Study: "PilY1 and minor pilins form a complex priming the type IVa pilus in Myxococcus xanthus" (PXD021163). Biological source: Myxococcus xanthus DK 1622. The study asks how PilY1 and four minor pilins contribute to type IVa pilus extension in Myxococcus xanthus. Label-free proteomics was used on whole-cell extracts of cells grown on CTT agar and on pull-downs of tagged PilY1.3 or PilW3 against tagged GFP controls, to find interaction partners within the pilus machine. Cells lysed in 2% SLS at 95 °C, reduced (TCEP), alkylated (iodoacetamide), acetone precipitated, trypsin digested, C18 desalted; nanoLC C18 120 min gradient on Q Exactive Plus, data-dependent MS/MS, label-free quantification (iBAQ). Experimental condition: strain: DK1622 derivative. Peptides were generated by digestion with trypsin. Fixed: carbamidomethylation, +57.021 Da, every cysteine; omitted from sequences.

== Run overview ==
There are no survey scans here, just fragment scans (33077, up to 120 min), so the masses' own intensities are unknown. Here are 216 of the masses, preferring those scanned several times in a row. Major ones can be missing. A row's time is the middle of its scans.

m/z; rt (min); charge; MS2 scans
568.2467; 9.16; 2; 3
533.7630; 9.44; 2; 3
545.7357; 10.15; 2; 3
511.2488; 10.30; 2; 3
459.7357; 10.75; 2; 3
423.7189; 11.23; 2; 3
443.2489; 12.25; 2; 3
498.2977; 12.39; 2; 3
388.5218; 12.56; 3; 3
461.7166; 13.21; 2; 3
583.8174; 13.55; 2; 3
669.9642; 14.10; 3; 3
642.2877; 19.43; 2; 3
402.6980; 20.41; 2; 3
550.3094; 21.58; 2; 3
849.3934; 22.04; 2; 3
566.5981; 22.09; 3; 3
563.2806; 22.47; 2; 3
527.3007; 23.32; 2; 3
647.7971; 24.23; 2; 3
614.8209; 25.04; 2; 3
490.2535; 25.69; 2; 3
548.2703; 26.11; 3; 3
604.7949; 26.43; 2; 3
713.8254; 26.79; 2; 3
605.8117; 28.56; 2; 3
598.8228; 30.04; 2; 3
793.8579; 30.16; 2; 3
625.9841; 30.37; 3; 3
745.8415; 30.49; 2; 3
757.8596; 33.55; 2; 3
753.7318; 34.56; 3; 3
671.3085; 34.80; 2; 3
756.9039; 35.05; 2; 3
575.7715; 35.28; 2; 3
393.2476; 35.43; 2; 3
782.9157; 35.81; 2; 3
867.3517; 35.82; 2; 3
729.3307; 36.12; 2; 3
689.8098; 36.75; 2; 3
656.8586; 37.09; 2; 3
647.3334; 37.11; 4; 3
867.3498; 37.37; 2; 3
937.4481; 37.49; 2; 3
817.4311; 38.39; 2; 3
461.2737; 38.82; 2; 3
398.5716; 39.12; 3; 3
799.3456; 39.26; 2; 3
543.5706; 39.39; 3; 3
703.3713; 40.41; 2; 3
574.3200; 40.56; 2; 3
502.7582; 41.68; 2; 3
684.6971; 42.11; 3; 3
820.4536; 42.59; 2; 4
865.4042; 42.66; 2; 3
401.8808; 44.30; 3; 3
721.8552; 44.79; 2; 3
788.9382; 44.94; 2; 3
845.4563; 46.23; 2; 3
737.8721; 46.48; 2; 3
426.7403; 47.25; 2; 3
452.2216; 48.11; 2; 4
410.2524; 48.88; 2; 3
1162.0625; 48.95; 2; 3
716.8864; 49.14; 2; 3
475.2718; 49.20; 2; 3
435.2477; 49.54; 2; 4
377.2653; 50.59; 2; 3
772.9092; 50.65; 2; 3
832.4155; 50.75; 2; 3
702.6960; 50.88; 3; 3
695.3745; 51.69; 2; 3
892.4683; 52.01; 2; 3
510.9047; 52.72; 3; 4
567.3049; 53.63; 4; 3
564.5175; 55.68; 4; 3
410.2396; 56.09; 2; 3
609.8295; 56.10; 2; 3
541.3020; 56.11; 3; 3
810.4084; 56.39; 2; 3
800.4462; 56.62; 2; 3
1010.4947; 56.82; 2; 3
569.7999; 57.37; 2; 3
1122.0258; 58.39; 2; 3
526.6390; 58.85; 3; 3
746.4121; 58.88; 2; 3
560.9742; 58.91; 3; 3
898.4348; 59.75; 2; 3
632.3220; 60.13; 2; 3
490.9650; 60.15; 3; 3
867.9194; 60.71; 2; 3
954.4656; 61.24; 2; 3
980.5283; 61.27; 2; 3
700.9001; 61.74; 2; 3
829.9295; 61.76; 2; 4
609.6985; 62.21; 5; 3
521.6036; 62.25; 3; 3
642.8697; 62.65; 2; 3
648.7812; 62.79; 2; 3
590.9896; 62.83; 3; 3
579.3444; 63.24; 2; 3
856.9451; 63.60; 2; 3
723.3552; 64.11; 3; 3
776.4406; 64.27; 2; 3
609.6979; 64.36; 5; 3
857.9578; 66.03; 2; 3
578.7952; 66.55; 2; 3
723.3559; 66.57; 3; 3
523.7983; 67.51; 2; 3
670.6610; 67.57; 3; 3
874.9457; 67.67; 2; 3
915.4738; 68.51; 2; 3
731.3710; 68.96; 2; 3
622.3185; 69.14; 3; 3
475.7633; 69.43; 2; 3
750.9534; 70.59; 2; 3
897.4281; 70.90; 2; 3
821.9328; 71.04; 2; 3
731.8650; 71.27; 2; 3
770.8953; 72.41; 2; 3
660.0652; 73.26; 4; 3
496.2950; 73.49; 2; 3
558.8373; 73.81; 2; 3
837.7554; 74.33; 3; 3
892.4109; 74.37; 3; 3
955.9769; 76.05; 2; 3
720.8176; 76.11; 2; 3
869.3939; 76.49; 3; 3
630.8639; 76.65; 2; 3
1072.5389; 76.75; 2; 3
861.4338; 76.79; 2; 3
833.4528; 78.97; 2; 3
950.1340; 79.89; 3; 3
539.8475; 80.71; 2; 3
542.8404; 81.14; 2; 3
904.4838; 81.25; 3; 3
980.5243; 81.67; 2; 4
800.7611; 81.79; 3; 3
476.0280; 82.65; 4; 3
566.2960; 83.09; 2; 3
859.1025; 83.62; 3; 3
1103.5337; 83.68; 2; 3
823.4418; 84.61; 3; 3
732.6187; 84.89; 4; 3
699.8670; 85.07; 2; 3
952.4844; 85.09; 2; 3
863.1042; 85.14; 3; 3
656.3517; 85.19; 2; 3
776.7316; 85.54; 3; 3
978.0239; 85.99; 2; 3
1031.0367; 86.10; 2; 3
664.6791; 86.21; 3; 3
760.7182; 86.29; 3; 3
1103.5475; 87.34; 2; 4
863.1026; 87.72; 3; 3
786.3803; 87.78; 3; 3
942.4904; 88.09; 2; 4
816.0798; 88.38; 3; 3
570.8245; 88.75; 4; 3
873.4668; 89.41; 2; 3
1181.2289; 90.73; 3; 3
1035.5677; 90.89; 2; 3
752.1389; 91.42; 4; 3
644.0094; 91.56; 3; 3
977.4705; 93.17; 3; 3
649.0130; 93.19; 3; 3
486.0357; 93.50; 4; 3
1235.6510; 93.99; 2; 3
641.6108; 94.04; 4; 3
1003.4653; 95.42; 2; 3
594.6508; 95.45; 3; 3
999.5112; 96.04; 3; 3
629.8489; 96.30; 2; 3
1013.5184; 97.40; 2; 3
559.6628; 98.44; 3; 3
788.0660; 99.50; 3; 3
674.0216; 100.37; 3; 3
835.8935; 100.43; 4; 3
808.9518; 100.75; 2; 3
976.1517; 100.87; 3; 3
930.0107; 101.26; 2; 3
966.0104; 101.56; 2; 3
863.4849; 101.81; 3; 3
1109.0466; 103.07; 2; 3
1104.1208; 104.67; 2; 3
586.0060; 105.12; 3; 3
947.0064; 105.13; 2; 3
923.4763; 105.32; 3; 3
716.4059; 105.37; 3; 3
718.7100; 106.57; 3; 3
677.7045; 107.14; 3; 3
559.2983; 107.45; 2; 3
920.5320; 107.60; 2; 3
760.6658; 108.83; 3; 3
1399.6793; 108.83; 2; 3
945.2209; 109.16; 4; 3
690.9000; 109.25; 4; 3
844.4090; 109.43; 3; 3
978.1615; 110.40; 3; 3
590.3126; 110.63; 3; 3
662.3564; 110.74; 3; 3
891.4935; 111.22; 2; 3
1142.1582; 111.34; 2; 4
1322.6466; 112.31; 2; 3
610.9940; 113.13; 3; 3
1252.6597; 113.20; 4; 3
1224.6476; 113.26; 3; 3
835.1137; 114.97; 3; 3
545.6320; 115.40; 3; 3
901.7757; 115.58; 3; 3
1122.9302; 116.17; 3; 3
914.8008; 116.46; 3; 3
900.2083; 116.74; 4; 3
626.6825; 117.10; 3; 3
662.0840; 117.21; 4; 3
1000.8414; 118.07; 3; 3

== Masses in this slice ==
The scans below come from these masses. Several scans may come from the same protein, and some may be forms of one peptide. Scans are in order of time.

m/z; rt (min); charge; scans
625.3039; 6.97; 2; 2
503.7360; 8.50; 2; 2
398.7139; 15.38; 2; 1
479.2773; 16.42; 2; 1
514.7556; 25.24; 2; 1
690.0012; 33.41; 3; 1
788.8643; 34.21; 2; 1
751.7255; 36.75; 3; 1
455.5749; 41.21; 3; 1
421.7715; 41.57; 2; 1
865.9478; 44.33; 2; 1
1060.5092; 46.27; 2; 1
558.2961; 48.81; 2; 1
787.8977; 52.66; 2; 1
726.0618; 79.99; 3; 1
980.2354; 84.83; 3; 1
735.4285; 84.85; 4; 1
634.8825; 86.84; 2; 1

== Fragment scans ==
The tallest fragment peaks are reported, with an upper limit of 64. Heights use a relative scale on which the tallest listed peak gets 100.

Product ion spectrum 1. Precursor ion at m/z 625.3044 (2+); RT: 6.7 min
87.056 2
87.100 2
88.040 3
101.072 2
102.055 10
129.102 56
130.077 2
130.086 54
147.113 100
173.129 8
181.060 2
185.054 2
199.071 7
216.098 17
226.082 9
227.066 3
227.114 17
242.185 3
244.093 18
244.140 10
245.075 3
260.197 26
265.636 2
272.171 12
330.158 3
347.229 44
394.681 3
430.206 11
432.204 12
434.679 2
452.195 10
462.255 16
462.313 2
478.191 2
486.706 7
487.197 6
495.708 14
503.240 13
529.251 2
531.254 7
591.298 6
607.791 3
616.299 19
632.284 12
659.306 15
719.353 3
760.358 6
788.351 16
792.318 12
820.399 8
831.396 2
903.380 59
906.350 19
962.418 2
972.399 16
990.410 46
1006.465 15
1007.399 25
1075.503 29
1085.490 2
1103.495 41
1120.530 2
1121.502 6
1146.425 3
Peaks accounted for:
* 147.113 = y1
* 260.197 = y2
* 347.229 = y3
* 462.255 = y4
* 591.298 = y5
* 719.353 = y6
* 820.399 = y7
* 1006.465 = y9
* 244.140 = b2
* 430.206 = b4
* 531.254 = b5
* 659.306 = b6
* 330.158 = b6++
* 788.351 = b7
* 394.681 = b7++
* 903.380 = b8
* 452.195 = b8++
* 990.410 = b9
* 495.708 = b9++
* 1103.495 = b10
* 129.102 = y1-H2O
* 130.086 = y1-NH3
* 242.185 = y2-H2O
* 227.114 = b2-NH3
* 972.399 = b9-H2O
* 486.706 = b9-H2O++
* 487.197 = b9-NH3++
* 1085.490 = b10-H2O
* 760.358 = a7
* 962.418 = a9
* 1075.503 = a10
* 616.299 = prec-H2O++
* 227.066 = int(ED-H2O)
* 245.075 = int(ED)
* 88.040 = immonium D
* 101.072 = immonium Q
* 102.055 = immonium E
Top hit: SRGETQEDSLK
P(correct): 0.99
Other possibilities: none in contention
Likely co-fragmented peptide: NETNCEACPR (2+), giving b2 244.093, y2 272.171, y3 432.204, y4 503.240, y5 632.284, y6 792.318, y7 906.350, y8 1007.399

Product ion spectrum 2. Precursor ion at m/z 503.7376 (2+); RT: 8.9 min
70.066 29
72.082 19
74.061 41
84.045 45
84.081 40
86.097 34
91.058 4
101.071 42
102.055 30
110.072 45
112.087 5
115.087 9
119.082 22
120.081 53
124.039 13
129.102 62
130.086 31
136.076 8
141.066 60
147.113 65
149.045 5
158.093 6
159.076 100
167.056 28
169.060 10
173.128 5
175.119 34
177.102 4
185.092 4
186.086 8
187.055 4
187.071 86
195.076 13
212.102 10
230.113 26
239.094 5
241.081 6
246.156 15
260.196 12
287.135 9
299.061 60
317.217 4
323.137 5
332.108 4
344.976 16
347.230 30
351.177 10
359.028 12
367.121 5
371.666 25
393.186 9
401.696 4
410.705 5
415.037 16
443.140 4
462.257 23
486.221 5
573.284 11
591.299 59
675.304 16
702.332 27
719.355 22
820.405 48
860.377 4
Relative to scan 1, this peptide measures about 243.13 Da lighter. The peaks in common include scan 1's y1, y2, y3, y4, y5, y6 and y7. Moved by the same mass: that scan's b4 to 187.071 (b2 here).
Peaks accounted for:
* 147.113 = y1
* 260.196 = y2
* 347.230 = y3
* 462.257 = y4
* 591.299 = y5
* 719.355 = y6
* 820.405 = y7
* 410.705 = y7++
* 187.071 = b2
* 129.102 = y1-H2O
* 130.086 = y1-NH3
* 573.284 = y5-H2O
* 702.332 = y6-NH3
* 351.177 = y6-H2O++
* 401.696 = y7-H2O++
* 169.060 = b2-H2O
* 159.076 = a2
* 332.108 = int(EDS)
* 74.061 = immonium T
* 84.045 = immonium E-H2O
* 84.081 = immonium K-NH3
* 86.097 = immonium L/I
* 101.071 = immonium Q
* 102.055 = immonium E
Top hit: GETQEDSLK
P(correct): 0.99
Other possibilities: none in contention

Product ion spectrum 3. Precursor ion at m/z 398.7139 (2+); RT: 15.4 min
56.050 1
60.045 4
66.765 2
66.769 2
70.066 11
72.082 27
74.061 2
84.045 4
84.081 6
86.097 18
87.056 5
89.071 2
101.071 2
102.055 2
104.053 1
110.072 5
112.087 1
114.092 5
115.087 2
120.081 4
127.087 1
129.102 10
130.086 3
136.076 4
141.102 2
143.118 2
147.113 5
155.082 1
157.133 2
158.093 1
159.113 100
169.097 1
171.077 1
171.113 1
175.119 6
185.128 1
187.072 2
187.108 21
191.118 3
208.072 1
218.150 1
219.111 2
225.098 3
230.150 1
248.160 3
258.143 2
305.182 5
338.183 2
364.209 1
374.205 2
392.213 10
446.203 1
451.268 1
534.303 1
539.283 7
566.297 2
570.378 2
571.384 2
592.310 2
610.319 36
Peaks accounted for:
* 147.113 = y1
* 248.160 = y2
* 305.182 = y3
* 392.213 = y4
* 539.283 = y5
* 610.319 = y6
* 187.108 = b2
* 258.143 = b3
* 129.102 = y1-H2O
* 130.086 = y1-NH3
* 374.205 = y4-H2O
* 592.310 = y6-H2O
* 169.097 = b2-H2O
* 60.045 = a1
* 159.113 = a2
* 230.150 = a3
* 143.118 = int(VA-CO)
* 171.113 = int(VA)
* 191.118 = int(AF-CO)
* 219.111 = int(AF)
* 72.082 = immonium V
* 74.061 = immonium T
* 84.081 = immonium K-NH3
* 120.081 = immonium F
Top hit: SVAFSGTK
P(correct): 0.99
Other possibilities: none in contention

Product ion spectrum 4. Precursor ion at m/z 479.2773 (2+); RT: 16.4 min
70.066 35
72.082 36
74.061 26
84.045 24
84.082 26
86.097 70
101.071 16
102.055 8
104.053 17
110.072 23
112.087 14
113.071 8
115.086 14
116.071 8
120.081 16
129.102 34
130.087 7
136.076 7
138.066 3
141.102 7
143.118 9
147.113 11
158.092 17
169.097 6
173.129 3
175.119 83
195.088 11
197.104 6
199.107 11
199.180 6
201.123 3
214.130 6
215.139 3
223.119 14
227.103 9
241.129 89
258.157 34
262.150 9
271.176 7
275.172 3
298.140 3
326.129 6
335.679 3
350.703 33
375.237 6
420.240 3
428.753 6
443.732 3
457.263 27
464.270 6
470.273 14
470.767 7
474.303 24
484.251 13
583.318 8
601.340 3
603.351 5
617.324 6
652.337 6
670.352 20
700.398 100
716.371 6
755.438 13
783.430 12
Peaks accounted for:
* 175.119 = y1
* 375.237 = y3
* 474.303 = y4
* 603.351 = y5
* 700.398 = y6
* 350.703 = y6++
* 428.753 = y7++
* 258.157 = b2
* 484.251 = b4
* 583.318 = b5
* 670.352 = b6
* 335.679 = b6++
* 783.430 = b7
* 158.092 = y1-NH3
* 271.176 = y2-NH3
* 420.240 = y7-NH3++
* 241.129 = b2-NH3
* 652.337 = b6-H2O
* 74.061 = a1
* 755.438 = a7
* 470.273 = prec-H2O++
* 470.767 = prec-NH3++
* 173.129 = int(SI-CO)
* 199.107 = int(PE-CO)
* 201.123 = int(SI)
* 227.103 = int(PE)
* 70.066 = immonium P
* 72.082 = immonium V
* 84.045 = immonium E-H2O
* 86.097 = immonium L/I
* 102.055 = immonium E
* 112.087 = immonium R-NH3
Top hit: TRPEVSIR
P(correct): 0.99
Other possibilities: none in contention

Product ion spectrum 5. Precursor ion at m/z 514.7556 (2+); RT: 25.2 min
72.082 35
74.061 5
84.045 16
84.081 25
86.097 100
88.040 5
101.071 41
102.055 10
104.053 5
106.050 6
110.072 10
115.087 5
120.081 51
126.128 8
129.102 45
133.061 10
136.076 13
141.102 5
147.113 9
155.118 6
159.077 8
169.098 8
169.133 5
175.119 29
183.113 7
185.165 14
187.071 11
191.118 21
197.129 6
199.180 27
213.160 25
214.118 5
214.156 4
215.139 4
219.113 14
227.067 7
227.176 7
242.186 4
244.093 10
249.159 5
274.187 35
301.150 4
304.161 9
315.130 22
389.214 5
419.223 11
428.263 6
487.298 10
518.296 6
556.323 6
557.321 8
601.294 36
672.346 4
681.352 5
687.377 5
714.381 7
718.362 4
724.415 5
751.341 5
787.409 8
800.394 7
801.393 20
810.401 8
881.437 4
Peaks accounted for:
* 175.119 = y1
* 274.187 = y2
* 389.214 = y3
* 601.294 = y5
* 301.150 = y5++
* 714.381 = y6
* 187.071 = b2
* 315.130 = b3
* 159.077 = a2
* 72.082 = immonium V
* 84.045 = immonium Q-NH3
* 86.097 = immonium L/I
* 88.040 = immonium D
* 101.071 = immonium Q
Top hit: ADQLPDDVR
P(correct): 0.85
Other possibilities: none in contention

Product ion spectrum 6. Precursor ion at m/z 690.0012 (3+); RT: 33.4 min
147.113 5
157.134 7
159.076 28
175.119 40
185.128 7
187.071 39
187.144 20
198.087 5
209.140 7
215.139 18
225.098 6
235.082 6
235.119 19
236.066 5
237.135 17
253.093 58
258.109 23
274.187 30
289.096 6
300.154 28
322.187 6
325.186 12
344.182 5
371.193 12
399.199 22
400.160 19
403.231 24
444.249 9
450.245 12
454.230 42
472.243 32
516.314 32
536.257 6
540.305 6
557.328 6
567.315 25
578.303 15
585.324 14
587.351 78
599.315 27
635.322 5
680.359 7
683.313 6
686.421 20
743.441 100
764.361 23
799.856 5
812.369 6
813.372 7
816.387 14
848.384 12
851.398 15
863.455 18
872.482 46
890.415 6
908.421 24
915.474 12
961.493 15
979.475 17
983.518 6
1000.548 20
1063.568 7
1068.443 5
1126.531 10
Peaks accounted for:
* 175.119 = y1
* 274.187 = y2
* 403.231 = y3
* 516.314 = y4
* 587.351 = y5
* 686.421 = y6
* 743.441 = y7
* 872.482 = y8
* 1000.548 = y9
* 185.128 = b2
* 322.187 = b3
* 450.245 = b4
* 578.303 = b6
* 635.322 = b7
* 764.361 = b8
* 851.398 = b9
* 908.421 = b10
* 1068.443 = b11
* 983.518 = y9-NH3
* 890.415 = b10-H2O
* 157.134 = a2
* 258.109 = int(QE)
* 289.096 = int(CQ)
Top hit: ALHQGAGESGCQEGVAIEVR
P(correct): 0.99
Other possibilities: none in contention
Likely co-fragmented peptide: DALAPHM(ox)SAETLEFHHDK (3+), giving y1 147.113, b2 187.071, b3 300.154, b4 371.193, y3 399.199, y4 536.257, y6 812.369

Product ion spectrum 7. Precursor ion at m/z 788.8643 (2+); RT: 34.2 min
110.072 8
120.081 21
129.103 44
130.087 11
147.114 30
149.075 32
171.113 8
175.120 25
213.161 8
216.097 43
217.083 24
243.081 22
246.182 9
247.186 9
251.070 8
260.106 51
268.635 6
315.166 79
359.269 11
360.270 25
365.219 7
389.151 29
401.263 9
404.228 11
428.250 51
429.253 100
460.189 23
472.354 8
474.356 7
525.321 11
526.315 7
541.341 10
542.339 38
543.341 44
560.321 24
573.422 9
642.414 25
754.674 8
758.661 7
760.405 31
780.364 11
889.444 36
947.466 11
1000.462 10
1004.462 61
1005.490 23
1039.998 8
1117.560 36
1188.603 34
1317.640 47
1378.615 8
Peaks accounted for:
* 175.120 = y1
* 404.228 = y3
* 560.321 = y5
* 760.405 = y7
* 889.444 = y8
* 1004.462 = y9
* 1117.560 = y10
* 1188.603 = y11
* 1317.640 = y12
* 260.106 = b2
* 389.151 = b3
* 460.189 = b4
* 243.081 = b2-NH3
* 780.364 = prec-NH3++
Top hit: MQEALDEAEGVQTR
P(correct): 0.99
Other possibilities: none in contention

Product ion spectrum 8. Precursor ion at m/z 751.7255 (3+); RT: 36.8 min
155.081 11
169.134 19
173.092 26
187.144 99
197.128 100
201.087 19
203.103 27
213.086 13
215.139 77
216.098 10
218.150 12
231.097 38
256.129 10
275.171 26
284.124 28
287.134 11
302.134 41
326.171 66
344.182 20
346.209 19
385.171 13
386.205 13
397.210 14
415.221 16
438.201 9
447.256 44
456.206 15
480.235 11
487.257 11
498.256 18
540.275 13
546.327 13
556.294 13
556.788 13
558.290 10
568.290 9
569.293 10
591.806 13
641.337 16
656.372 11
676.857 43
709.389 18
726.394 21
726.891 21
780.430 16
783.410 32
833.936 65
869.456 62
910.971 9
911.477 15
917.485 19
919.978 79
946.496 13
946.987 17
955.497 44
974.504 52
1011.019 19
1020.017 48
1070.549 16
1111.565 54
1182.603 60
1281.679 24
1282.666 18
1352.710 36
Peaks accounted for:
* 218.150 = y2
* 275.171 = y3
* 346.209 = y4
* 447.256 = y5
* 546.327 = y6
* 709.389 = y7
* 780.430 = y8
* 917.485 = y9
* 974.504 = y10
* 1111.565 = y11
* 556.294 = y11++
* 1182.603 = y12
* 591.806 = y12++
* 1281.679 = y13
* 641.337 = y13++
* 1352.710 = y14
* 676.857 = y14++
* 726.394 = y15++
* 783.410 = y16++
* 833.936 = y17++
* 869.456 = y18++
* 919.978 = y19++
* 955.497 = y20++
* 1020.017 = y21++
* 1070.549 = y22++
* 215.139 = b2
* 344.182 = b3
* 415.221 = b4
* 910.971 = y19-H2O++
* 911.477 = y19-NH3++
* 946.496 = y20-H2O++
* 946.987 = y20-NH3++
* 1011.019 = y21-H2O++
* 197.128 = b2-H2O
* 326.171 = b3-H2O
* 397.210 = b4-H2O
* 498.256 = b5-H2O
* 569.293 = b6-H2O
* 187.144 = a2
* 155.081 = int(AT-H2O)
* 173.092 = int(AT)
* 201.087 = int(EA)
* 203.103 = int(TE-CO)
* 213.086 = int(TE-H2O)
* 216.098 = int(TN)
* 231.097 = int(TE)
* 284.124 = int(TEA-H2O)
* 287.134 = int(ATN)
* 302.134 = int(TEA)
* 386.205 = int(ATNV)
* 726.891 = y15++ isotope
Top hit: LTEATATNVAVAHGHAYVTAGAK
P(correct): 0.99
Other possibilities: none in contention

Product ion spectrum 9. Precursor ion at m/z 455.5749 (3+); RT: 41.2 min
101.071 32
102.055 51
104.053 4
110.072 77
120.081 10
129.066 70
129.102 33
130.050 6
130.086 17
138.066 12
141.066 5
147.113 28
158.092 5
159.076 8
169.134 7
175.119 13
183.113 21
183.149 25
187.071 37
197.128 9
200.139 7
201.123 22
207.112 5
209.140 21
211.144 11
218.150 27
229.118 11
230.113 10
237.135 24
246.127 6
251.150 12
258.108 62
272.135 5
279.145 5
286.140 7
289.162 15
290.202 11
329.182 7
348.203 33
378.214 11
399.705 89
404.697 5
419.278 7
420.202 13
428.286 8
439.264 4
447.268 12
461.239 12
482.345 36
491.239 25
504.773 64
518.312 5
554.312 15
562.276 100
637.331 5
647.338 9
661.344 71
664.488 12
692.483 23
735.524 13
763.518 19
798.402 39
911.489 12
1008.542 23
Peaks accounted for:
* 175.119 = y1
* 289.162 = y3
* 420.202 = y4
* 491.239 = y5
* 562.276 = y6
* 661.344 = y7
* 798.402 = y8
* 399.705 = y8++
* 911.489 = y9
* 1008.542 = y10
* 504.773 = y10++
* 554.312 = y11++
* 647.338 = y13++
* 129.066 = b2
* 258.108 = b3
* 158.092 = y1-NH3
* 272.135 = y3-NH3
* 101.071 = a2
* 230.113 = a3
* 159.076 = int(GE-CO)
* 169.134 = int(VP-CO)
* 183.149 = int(PL-CO)
* 187.071 = int(GE)
* 197.128 = int(VP)
* 201.123 = int(EV-CO)
* 209.140 = int(HV-CO)
* 211.144 = int(PL)
* 229.118 = int(EV)
* 237.135 = int(HV)
* 251.150 = int(LH)
* 286.140 = int(GEV)
* 348.203 = int(PLH)
* 447.268 = int(VPLH)
* 518.312 = int(PLHVA)
* 102.055 = immonium E
* 104.053 = immonium M
* 110.072 = immonium H
Top hit: AGEVPLHVAAMGGR
P(correct): 0.99
Other possibilities: none in contention

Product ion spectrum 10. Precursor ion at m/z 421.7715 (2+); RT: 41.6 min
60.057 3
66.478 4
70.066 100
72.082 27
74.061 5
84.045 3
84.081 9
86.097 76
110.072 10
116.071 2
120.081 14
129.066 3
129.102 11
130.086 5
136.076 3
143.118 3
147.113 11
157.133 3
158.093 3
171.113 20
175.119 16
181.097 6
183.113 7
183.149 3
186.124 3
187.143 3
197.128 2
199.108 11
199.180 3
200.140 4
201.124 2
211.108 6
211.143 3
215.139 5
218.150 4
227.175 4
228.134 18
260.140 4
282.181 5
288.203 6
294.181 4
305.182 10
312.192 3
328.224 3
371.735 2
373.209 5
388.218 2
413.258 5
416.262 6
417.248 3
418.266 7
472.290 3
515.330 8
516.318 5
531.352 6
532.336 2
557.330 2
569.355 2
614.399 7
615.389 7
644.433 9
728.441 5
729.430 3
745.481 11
Peaks accounted for:
* 147.113 = y1
* 218.150 = y2
* 305.182 = y3
* 418.266 = y4
* 531.352 = y5
* 644.433 = y6
* 745.481 = y7
* 199.108 = b2
* 312.192 = b3
* 129.102 = y1-H2O
* 130.086 = y1-NH3
* 200.140 = y2-H2O
* 201.124 = y2-NH3
* 181.097 = b2-H2O
* 294.181 = b3-H2O
* 171.113 = a2
* 413.258 = prec-NH3++
* 187.143 = int(TL-CO)
* 197.128 = int(TL-H2O)
* 199.180 = int(LI-CO)
* 215.139 = int(TL)
* 227.175 = int(LI)
* 328.224 = int(TLI)
* 70.066 = immonium P
* 74.061 = immonium T
* 84.081 = immonium K-NH3
* 86.097 = immonium L/I
Top hit: PTLILSAK
P(correct): 0.99
Other possibilities: none in contention

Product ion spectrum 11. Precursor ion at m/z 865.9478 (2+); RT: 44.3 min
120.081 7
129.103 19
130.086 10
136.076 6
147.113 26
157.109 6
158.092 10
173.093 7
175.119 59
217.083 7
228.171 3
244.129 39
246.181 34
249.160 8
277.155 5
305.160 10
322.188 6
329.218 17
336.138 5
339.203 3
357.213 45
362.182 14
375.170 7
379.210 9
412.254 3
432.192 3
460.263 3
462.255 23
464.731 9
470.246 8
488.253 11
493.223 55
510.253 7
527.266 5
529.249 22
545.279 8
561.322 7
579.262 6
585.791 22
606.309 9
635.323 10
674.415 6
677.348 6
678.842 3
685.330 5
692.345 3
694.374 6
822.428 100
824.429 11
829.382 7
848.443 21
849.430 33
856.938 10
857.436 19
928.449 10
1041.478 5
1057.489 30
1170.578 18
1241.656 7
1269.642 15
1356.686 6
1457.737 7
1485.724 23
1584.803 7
Peaks accounted for:
* 147.113 = y1
* 246.181 = y2
* 462.255 = y4
* 561.322 = y5
* 674.415 = y6
* 685.330 = b7
* 829.382 = b9
* 928.449 = b10
* 464.731 = b10++
* 1057.489 = b11
* 529.249 = b11++
* 1170.578 = b12
* 585.791 = b12++
* 1269.642 = b13
* 635.323 = b13++
* 1356.686 = b14
* 678.842 = b14++
* 1485.724 = b15
* 1584.803 = b16
* 129.103 = y1-H2O
* 130.086 = y1-NH3
* 228.171 = y2-H2O
* 357.213 = y3-H2O
* 1241.656 = a13
* 856.938 = prec-H2O++
* 857.436 = prec-NH3++
* 244.129 = int(SGV)
Top hit: RAGEAEASGVELVSEVK
P(correct): 0.99
Other possibilities: none in contention

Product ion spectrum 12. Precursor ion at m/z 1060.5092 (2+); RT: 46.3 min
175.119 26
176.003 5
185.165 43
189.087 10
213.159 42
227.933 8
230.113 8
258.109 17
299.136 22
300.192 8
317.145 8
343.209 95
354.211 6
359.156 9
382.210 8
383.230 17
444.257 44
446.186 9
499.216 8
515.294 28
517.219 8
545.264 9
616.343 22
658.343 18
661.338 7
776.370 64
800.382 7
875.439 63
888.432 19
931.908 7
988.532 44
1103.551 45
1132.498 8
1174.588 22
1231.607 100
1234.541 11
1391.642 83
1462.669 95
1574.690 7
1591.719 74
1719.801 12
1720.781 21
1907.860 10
Peaks accounted for:
* 175.119 = y1
* 343.209 = y3
* 444.257 = y4
* 515.294 = y5
* 616.343 = y6
* 776.370 = y7
* 875.439 = y8
* 988.532 = y9
* 1103.551 = y10
* 1174.588 = y11
* 1231.607 = y12
* 1391.642 = y13
* 1462.669 = y14
* 1591.719 = y15
* 1907.860 = y18
* 213.159 = b2
* 300.192 = b3
* 658.343 = b6
* 1132.498 = b11
* 1574.690 = y15-NH3
* 383.230 = b4-H2O
* 185.165 = a2
* 189.087 = int(ST)
* 230.113 = int(TQ)
* 258.109 = int(QE)
* 299.136 = int(STQ-H2O)
* 317.145 = int(STQ)
* 359.156 = int(TQE)
* 446.186 = int(STQE)
Top hit: IVSTQEACGADIVCTATPAR
P(correct): 0.99
Other possibilities: none in contention

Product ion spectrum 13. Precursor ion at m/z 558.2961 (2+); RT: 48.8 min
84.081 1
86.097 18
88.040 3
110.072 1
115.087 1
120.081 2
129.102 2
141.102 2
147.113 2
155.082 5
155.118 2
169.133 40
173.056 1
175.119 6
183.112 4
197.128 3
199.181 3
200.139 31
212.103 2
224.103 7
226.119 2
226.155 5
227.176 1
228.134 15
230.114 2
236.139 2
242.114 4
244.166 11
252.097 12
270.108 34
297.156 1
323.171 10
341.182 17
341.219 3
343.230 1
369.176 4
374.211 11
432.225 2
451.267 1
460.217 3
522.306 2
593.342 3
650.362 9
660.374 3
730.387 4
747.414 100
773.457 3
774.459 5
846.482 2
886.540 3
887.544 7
Peaks accounted for:
* 175.119 = y1
* 451.267 = y3
* 522.306 = y4
* 593.342 = y5
* 650.362 = y6
* 747.414 = y7
* 374.211 = y7++
* 846.482 = y8
* 173.056 = b2
* 270.108 = b3
* 369.176 = b4
* 730.387 = y7-NH3
* 252.097 = b3-H2O
* 88.040 = a1
* 242.114 = a3
* 341.182 = a4
* 155.082 = int(GP)
* 169.133 = int(PV-CO)
* 197.128 = int(PV)
* 226.119 = int(PGA)
* 297.156 = int(PGAA)
* 460.217 = int(PGAAY)
* 86.097 = immonium L/I
Top hit: DGPVPGAAYLR
P(correct): 0.99
Other possibilities: none in contention

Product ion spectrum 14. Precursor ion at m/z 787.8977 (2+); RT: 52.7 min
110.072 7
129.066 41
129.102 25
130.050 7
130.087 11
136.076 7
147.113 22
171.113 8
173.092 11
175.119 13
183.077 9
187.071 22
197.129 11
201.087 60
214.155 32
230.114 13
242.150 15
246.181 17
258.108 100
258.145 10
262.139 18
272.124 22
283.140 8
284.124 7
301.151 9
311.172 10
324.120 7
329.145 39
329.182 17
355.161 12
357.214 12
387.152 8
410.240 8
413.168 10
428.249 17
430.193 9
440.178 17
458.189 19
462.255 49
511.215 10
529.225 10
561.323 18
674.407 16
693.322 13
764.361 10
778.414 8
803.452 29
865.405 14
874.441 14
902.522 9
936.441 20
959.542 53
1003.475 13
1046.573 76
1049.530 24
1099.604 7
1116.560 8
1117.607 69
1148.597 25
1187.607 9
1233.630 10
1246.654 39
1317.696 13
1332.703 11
Relative to scan 11, this peptide measures about 156.10 Da lighter. Shared peaks include that scan's y1, y2, y4, y5 and y6. Shifted by that mass: that scan's b7 to 529.225 (b6 here).
Peaks accounted for:
* 147.113 = y1
* 246.181 = y2
* 462.255 = y4
* 561.323 = y5
* 674.407 = y6
* 803.452 = y7
* 902.522 = y8
* 959.542 = y9
* 1046.573 = y10
* 1117.607 = y11
* 1246.654 = y12
* 1317.696 = y13
* 129.066 = b2
* 258.108 = b3
* 329.145 = b4
* 458.189 = b5
* 529.225 = b6
* 129.102 = y1-H2O
* 130.087 = y1-NH3
* 357.214 = y3-H2O
* 1099.604 = y11-H2O
* 440.178 = b5-H2O
* 511.215 = b6-H2O
* 230.114 = a3
* 301.151 = a4
* 430.193 = a5
* 173.092 = int(EA-CO)
* 183.077 = int(EA-H2O)
* 187.071 = int(GE)
* 201.087 = int(EA)
* 272.124 = int(AEA)
* 387.152 = int(GEAE)
Top hit: AGEAEASGVELVSEVK
P(correct): 0.99
Other possibilities: none in contention

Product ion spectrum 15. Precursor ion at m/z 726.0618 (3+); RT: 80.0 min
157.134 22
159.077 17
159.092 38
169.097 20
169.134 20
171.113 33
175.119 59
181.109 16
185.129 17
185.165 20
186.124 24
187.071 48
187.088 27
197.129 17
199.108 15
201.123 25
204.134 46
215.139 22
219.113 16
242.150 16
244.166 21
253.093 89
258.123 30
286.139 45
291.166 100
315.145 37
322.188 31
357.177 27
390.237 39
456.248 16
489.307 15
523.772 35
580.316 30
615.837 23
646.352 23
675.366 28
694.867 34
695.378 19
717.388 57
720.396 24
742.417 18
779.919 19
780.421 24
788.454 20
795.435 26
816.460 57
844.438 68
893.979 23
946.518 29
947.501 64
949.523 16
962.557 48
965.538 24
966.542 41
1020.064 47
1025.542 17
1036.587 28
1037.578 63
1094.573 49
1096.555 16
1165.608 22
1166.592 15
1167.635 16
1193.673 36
Peaks accounted for:
* 204.134 = y2
* 291.166 = y3
* 390.237 = y4
* 489.307 = y5
* 675.366 = y7
* 788.454 = y8
* 946.518 = y10
* 962.557 = y19++
* 1020.064 = y20++
* 253.093 = b2
* 523.772 = b9++
* 580.316 = b10++
* 615.837 = b11++
* 694.867 = b13++
* 779.919 = b15++
* 844.438 = b16++
* 893.979 = b17++
* 186.124 = y2-H2O
* 742.417 = b14-H2O++
* 720.396 = prec-NH3+++
* 242.150 = int(IAG)
* 286.139 = int(DGL)
* 780.421 = b15++ isotope
Top hit: HDGLLRPEQIAGTLGEVVSGK
P(correct): 0.99
Other possibilities: none in contention

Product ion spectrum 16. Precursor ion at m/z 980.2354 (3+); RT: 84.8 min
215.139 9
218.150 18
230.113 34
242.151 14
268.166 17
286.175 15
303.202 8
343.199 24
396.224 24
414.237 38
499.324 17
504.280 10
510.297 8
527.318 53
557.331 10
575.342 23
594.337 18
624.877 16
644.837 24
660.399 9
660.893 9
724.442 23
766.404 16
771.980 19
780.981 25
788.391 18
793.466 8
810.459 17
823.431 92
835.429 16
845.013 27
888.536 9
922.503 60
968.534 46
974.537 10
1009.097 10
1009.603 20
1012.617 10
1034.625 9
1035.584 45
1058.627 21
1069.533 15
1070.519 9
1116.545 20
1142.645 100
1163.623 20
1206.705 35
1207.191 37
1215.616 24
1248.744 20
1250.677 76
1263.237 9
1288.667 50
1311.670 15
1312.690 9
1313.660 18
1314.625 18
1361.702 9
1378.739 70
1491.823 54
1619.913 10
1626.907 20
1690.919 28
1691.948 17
Peaks accounted for:
* 504.280 = y4
* 766.404 = y6
* 823.431 = y7
* 922.503 = y8
* 1035.584 = y9
* 1163.623 = y10
* 1250.677 = y11
* 1378.739 = y12
* 1491.823 = y13
* 1619.913 = y14
* 810.459 = y14++
* 1690.919 = y15
* 1142.645 = y20++
* 1206.705 = y21++
* 1263.237 = y22++
* 286.175 = b3
* 414.237 = b4
* 527.318 = b5
* 1012.617 = b9
* 575.342 = b10++
* 1248.744 = b11
* 624.877 = b11++
* 660.399 = b12++
* 724.442 = b13++
* 780.981 = b14++
* 845.013 = b15++
* 888.536 = b16++
* 1009.097 = b18++
* 1058.627 = b19++
* 1361.702 = y12-NH3
* 268.166 = b3-H2O
* 396.224 = b4-H2O
* 510.297 = b5-NH3
* 771.980 = b14-H2O++
* 499.324 = a5
* 215.139 = int(LT)
* 230.113 = int(TQ)
* 242.151 = int(QL)
* 343.199 = int(LTQ)
* 594.337 = int(PFIHV)
* 1009.603 = b18++ isotope
Top hit: ALTQLKPFIHVAKLQSQLVGYVTVER
P(correct): 0.99
Other possibilities: none in contention
Likely co-fragmented peptide: KVSEIELSDDVFGTEPNAHLFYEVAK (3+), giving y2 218.150, b5 557.331, b10 1116.545, b11 1215.616, y11 1288.667

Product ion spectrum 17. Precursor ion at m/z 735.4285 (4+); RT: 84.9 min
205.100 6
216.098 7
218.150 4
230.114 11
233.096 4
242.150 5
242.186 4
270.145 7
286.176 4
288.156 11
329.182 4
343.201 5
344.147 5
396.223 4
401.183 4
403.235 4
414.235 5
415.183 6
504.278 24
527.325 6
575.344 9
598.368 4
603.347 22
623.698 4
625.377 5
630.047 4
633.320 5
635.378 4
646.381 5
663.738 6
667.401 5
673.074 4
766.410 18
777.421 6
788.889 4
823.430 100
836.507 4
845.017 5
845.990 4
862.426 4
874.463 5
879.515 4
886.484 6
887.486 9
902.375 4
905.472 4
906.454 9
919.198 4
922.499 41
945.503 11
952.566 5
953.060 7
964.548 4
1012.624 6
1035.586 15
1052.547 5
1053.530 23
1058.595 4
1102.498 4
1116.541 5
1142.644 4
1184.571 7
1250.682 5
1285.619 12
Same neutral mass as scan 16, at another charge and at about the same time. Recurring here: scan 16's b15++, y4, y6, y7, y8, y9, y11 and y20++.
Peaks accounted for:
* 403.235 = y3
* 504.278 = y4
* 603.347 = y5
* 766.410 = y6
* 823.430 = y7
* 922.499 = y8
* 1035.586 = y9
* 1250.682 = y11
* 845.990 = y15++
* 1142.644 = y20++
* 286.176 = b3
* 414.235 = b4
* 527.325 = b5
* 1012.624 = b9
* 575.344 = b10++
* 845.017 = b15++
* 952.566 = b17++
* 635.378 = b17+++
* 673.074 = b18+++
* 905.472 = y8-NH3
* 396.223 = b4-H2O
* 836.507 = b15-NH3++
* 879.515 = b16-H2O++
* 216.098 = int(QS)
* 230.114 = int(TQ)
* 242.150 = int(QL)
* 242.186 = int(LK)
* 329.182 = int(LQS)
* 343.201 = int(LTQ)
* 953.060 = b17++ isotope
Top hit: ALTQLKPFIHVAKLQSQLVGYVTVER
P(correct): 0.99
Other possibilities: none in contention

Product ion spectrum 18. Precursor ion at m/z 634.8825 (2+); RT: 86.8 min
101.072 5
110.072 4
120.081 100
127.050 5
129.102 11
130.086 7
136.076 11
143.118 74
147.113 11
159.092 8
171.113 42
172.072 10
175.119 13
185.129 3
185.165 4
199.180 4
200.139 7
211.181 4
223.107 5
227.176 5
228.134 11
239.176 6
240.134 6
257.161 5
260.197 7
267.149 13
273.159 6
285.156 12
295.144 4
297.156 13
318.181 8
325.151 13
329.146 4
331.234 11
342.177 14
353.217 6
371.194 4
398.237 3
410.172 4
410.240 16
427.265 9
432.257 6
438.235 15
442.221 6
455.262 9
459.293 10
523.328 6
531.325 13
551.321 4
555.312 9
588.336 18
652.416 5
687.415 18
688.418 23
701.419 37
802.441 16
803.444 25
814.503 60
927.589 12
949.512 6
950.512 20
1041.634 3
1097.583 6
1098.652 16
Peaks accounted for:
* 147.113 = y1
* 260.197 = y2
* 331.234 = y3
* 459.293 = y4
* 588.336 = y5
* 701.419 = y6
* 814.503 = y7
* 927.589 = y8
* 1041.634 = y9
* 1098.652 = y10
* 171.113 = b2
* 228.134 = b3
* 342.177 = b4
* 455.262 = b5
* 129.102 = y1-H2O
* 130.086 = y1-NH3
* 325.151 = b4-NH3
* 438.235 = b5-NH3
* 551.321 = b6-NH3
* 143.118 = a2
* 200.139 = a3
* 427.265 = a5
* 172.072 = int(GN)
* 185.129 = int(AL)
* 199.180 = int(IL-CO)
* 227.176 = int(IL)
* 285.156 = int(LGN)
* 329.146 = int(EQA)
* 371.194 = int(LEQ)
* 398.237 = int(LGNI)
* 101.072 = immonium Q
Top hit: GLGNILLEQALK
P(correct): 0.99
Other possibilities: none in contention

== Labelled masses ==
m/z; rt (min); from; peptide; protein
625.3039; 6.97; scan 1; SRGETQEDSLK; Acetyltransferase, GNAT family (Q1CXQ2)
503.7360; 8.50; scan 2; GETQEDSLK; Acetyltransferase, GNAT family (Q1CXQ2)
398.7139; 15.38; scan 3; SVAFSGTK; Lipoprotein (Q1D9N0)
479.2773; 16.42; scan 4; TRPEVSIR; Lipoprotein (Q1D9N0)
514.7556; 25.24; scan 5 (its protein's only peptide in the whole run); ADQLPDDVR; xth (rests on one peptide)
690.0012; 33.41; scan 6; ALHQGAGESGCQEGVAIEVR; Right handed beta helix domain-containing protein (Q1DBT9)
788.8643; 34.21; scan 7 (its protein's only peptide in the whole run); MQEALDEAEGVQTR; Sigma-54 dependent transcriptional regulator, Fis family (Q1DDV5) (rests on one peptide)
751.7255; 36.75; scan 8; LTEATATNVAVAHGHAYVTAGAK; Lipoprotein (Q1D9N0)
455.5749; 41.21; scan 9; AGEVPLHVAAMGGR; Lipoprotein (Q1D9N0)
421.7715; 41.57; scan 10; PTLILSAK; Putative alanine dehydrogenase (Q1CVK6)
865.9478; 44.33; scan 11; RAGEAEASGVELVSEVK; Lipoprotein (Q1D9N0)
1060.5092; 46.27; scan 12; IVSTQEACGADIVCTATPAR; Putative alanine dehydrogenase (Q1CVK6)
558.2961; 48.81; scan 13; DGPVPGAAYLR; Acetyltransferase, GNAT family (Q1CXQ2)
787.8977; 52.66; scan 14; AGEAEASGVELVSEVK; Lipoprotein (Q1D9N0)
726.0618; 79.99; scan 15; HDGLLRPEQIAGTLGEVVSGK; Putative alanine dehydrogenase (Q1CVK6)
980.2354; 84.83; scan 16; ALTQLKPFIHVAKLQSQLVGYVTVER; Acetyltransferase, GNAT family (Q1CXQ2)
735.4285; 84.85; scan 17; ALTQLKPFIHVAKLQSQLVGYVTVER; Acetyltransferase, GNAT family (Q1CXQ2)
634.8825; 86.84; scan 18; GLGNILLEQALK; Acetyltransferase, GNAT family (Q1CXQ2)

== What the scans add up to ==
- Scans 1, 2, 13, 16, 17 and 18: 5 peptides of Acetyltransferase, GNAT family (MXAN_6704, Q1CXQ2). These scans cover residues 56-103 and 115-126 of its 178 residues.
- Scans 3, 4, 8, 9, 11 and 14: 6 peptides of Lipoprotein (MXAN_2423, Q1D9N0). These scans cover residues 155-194, 310-323 and 399-414 of its 487 residues.
- Scans 10, 12 and 15: 3 peptides of Putative alanine dehydrogenase (MXAN_7463, Q1CVK6). These scans cover residues 2-9, 178-197 and 254-274 of its 322 residues.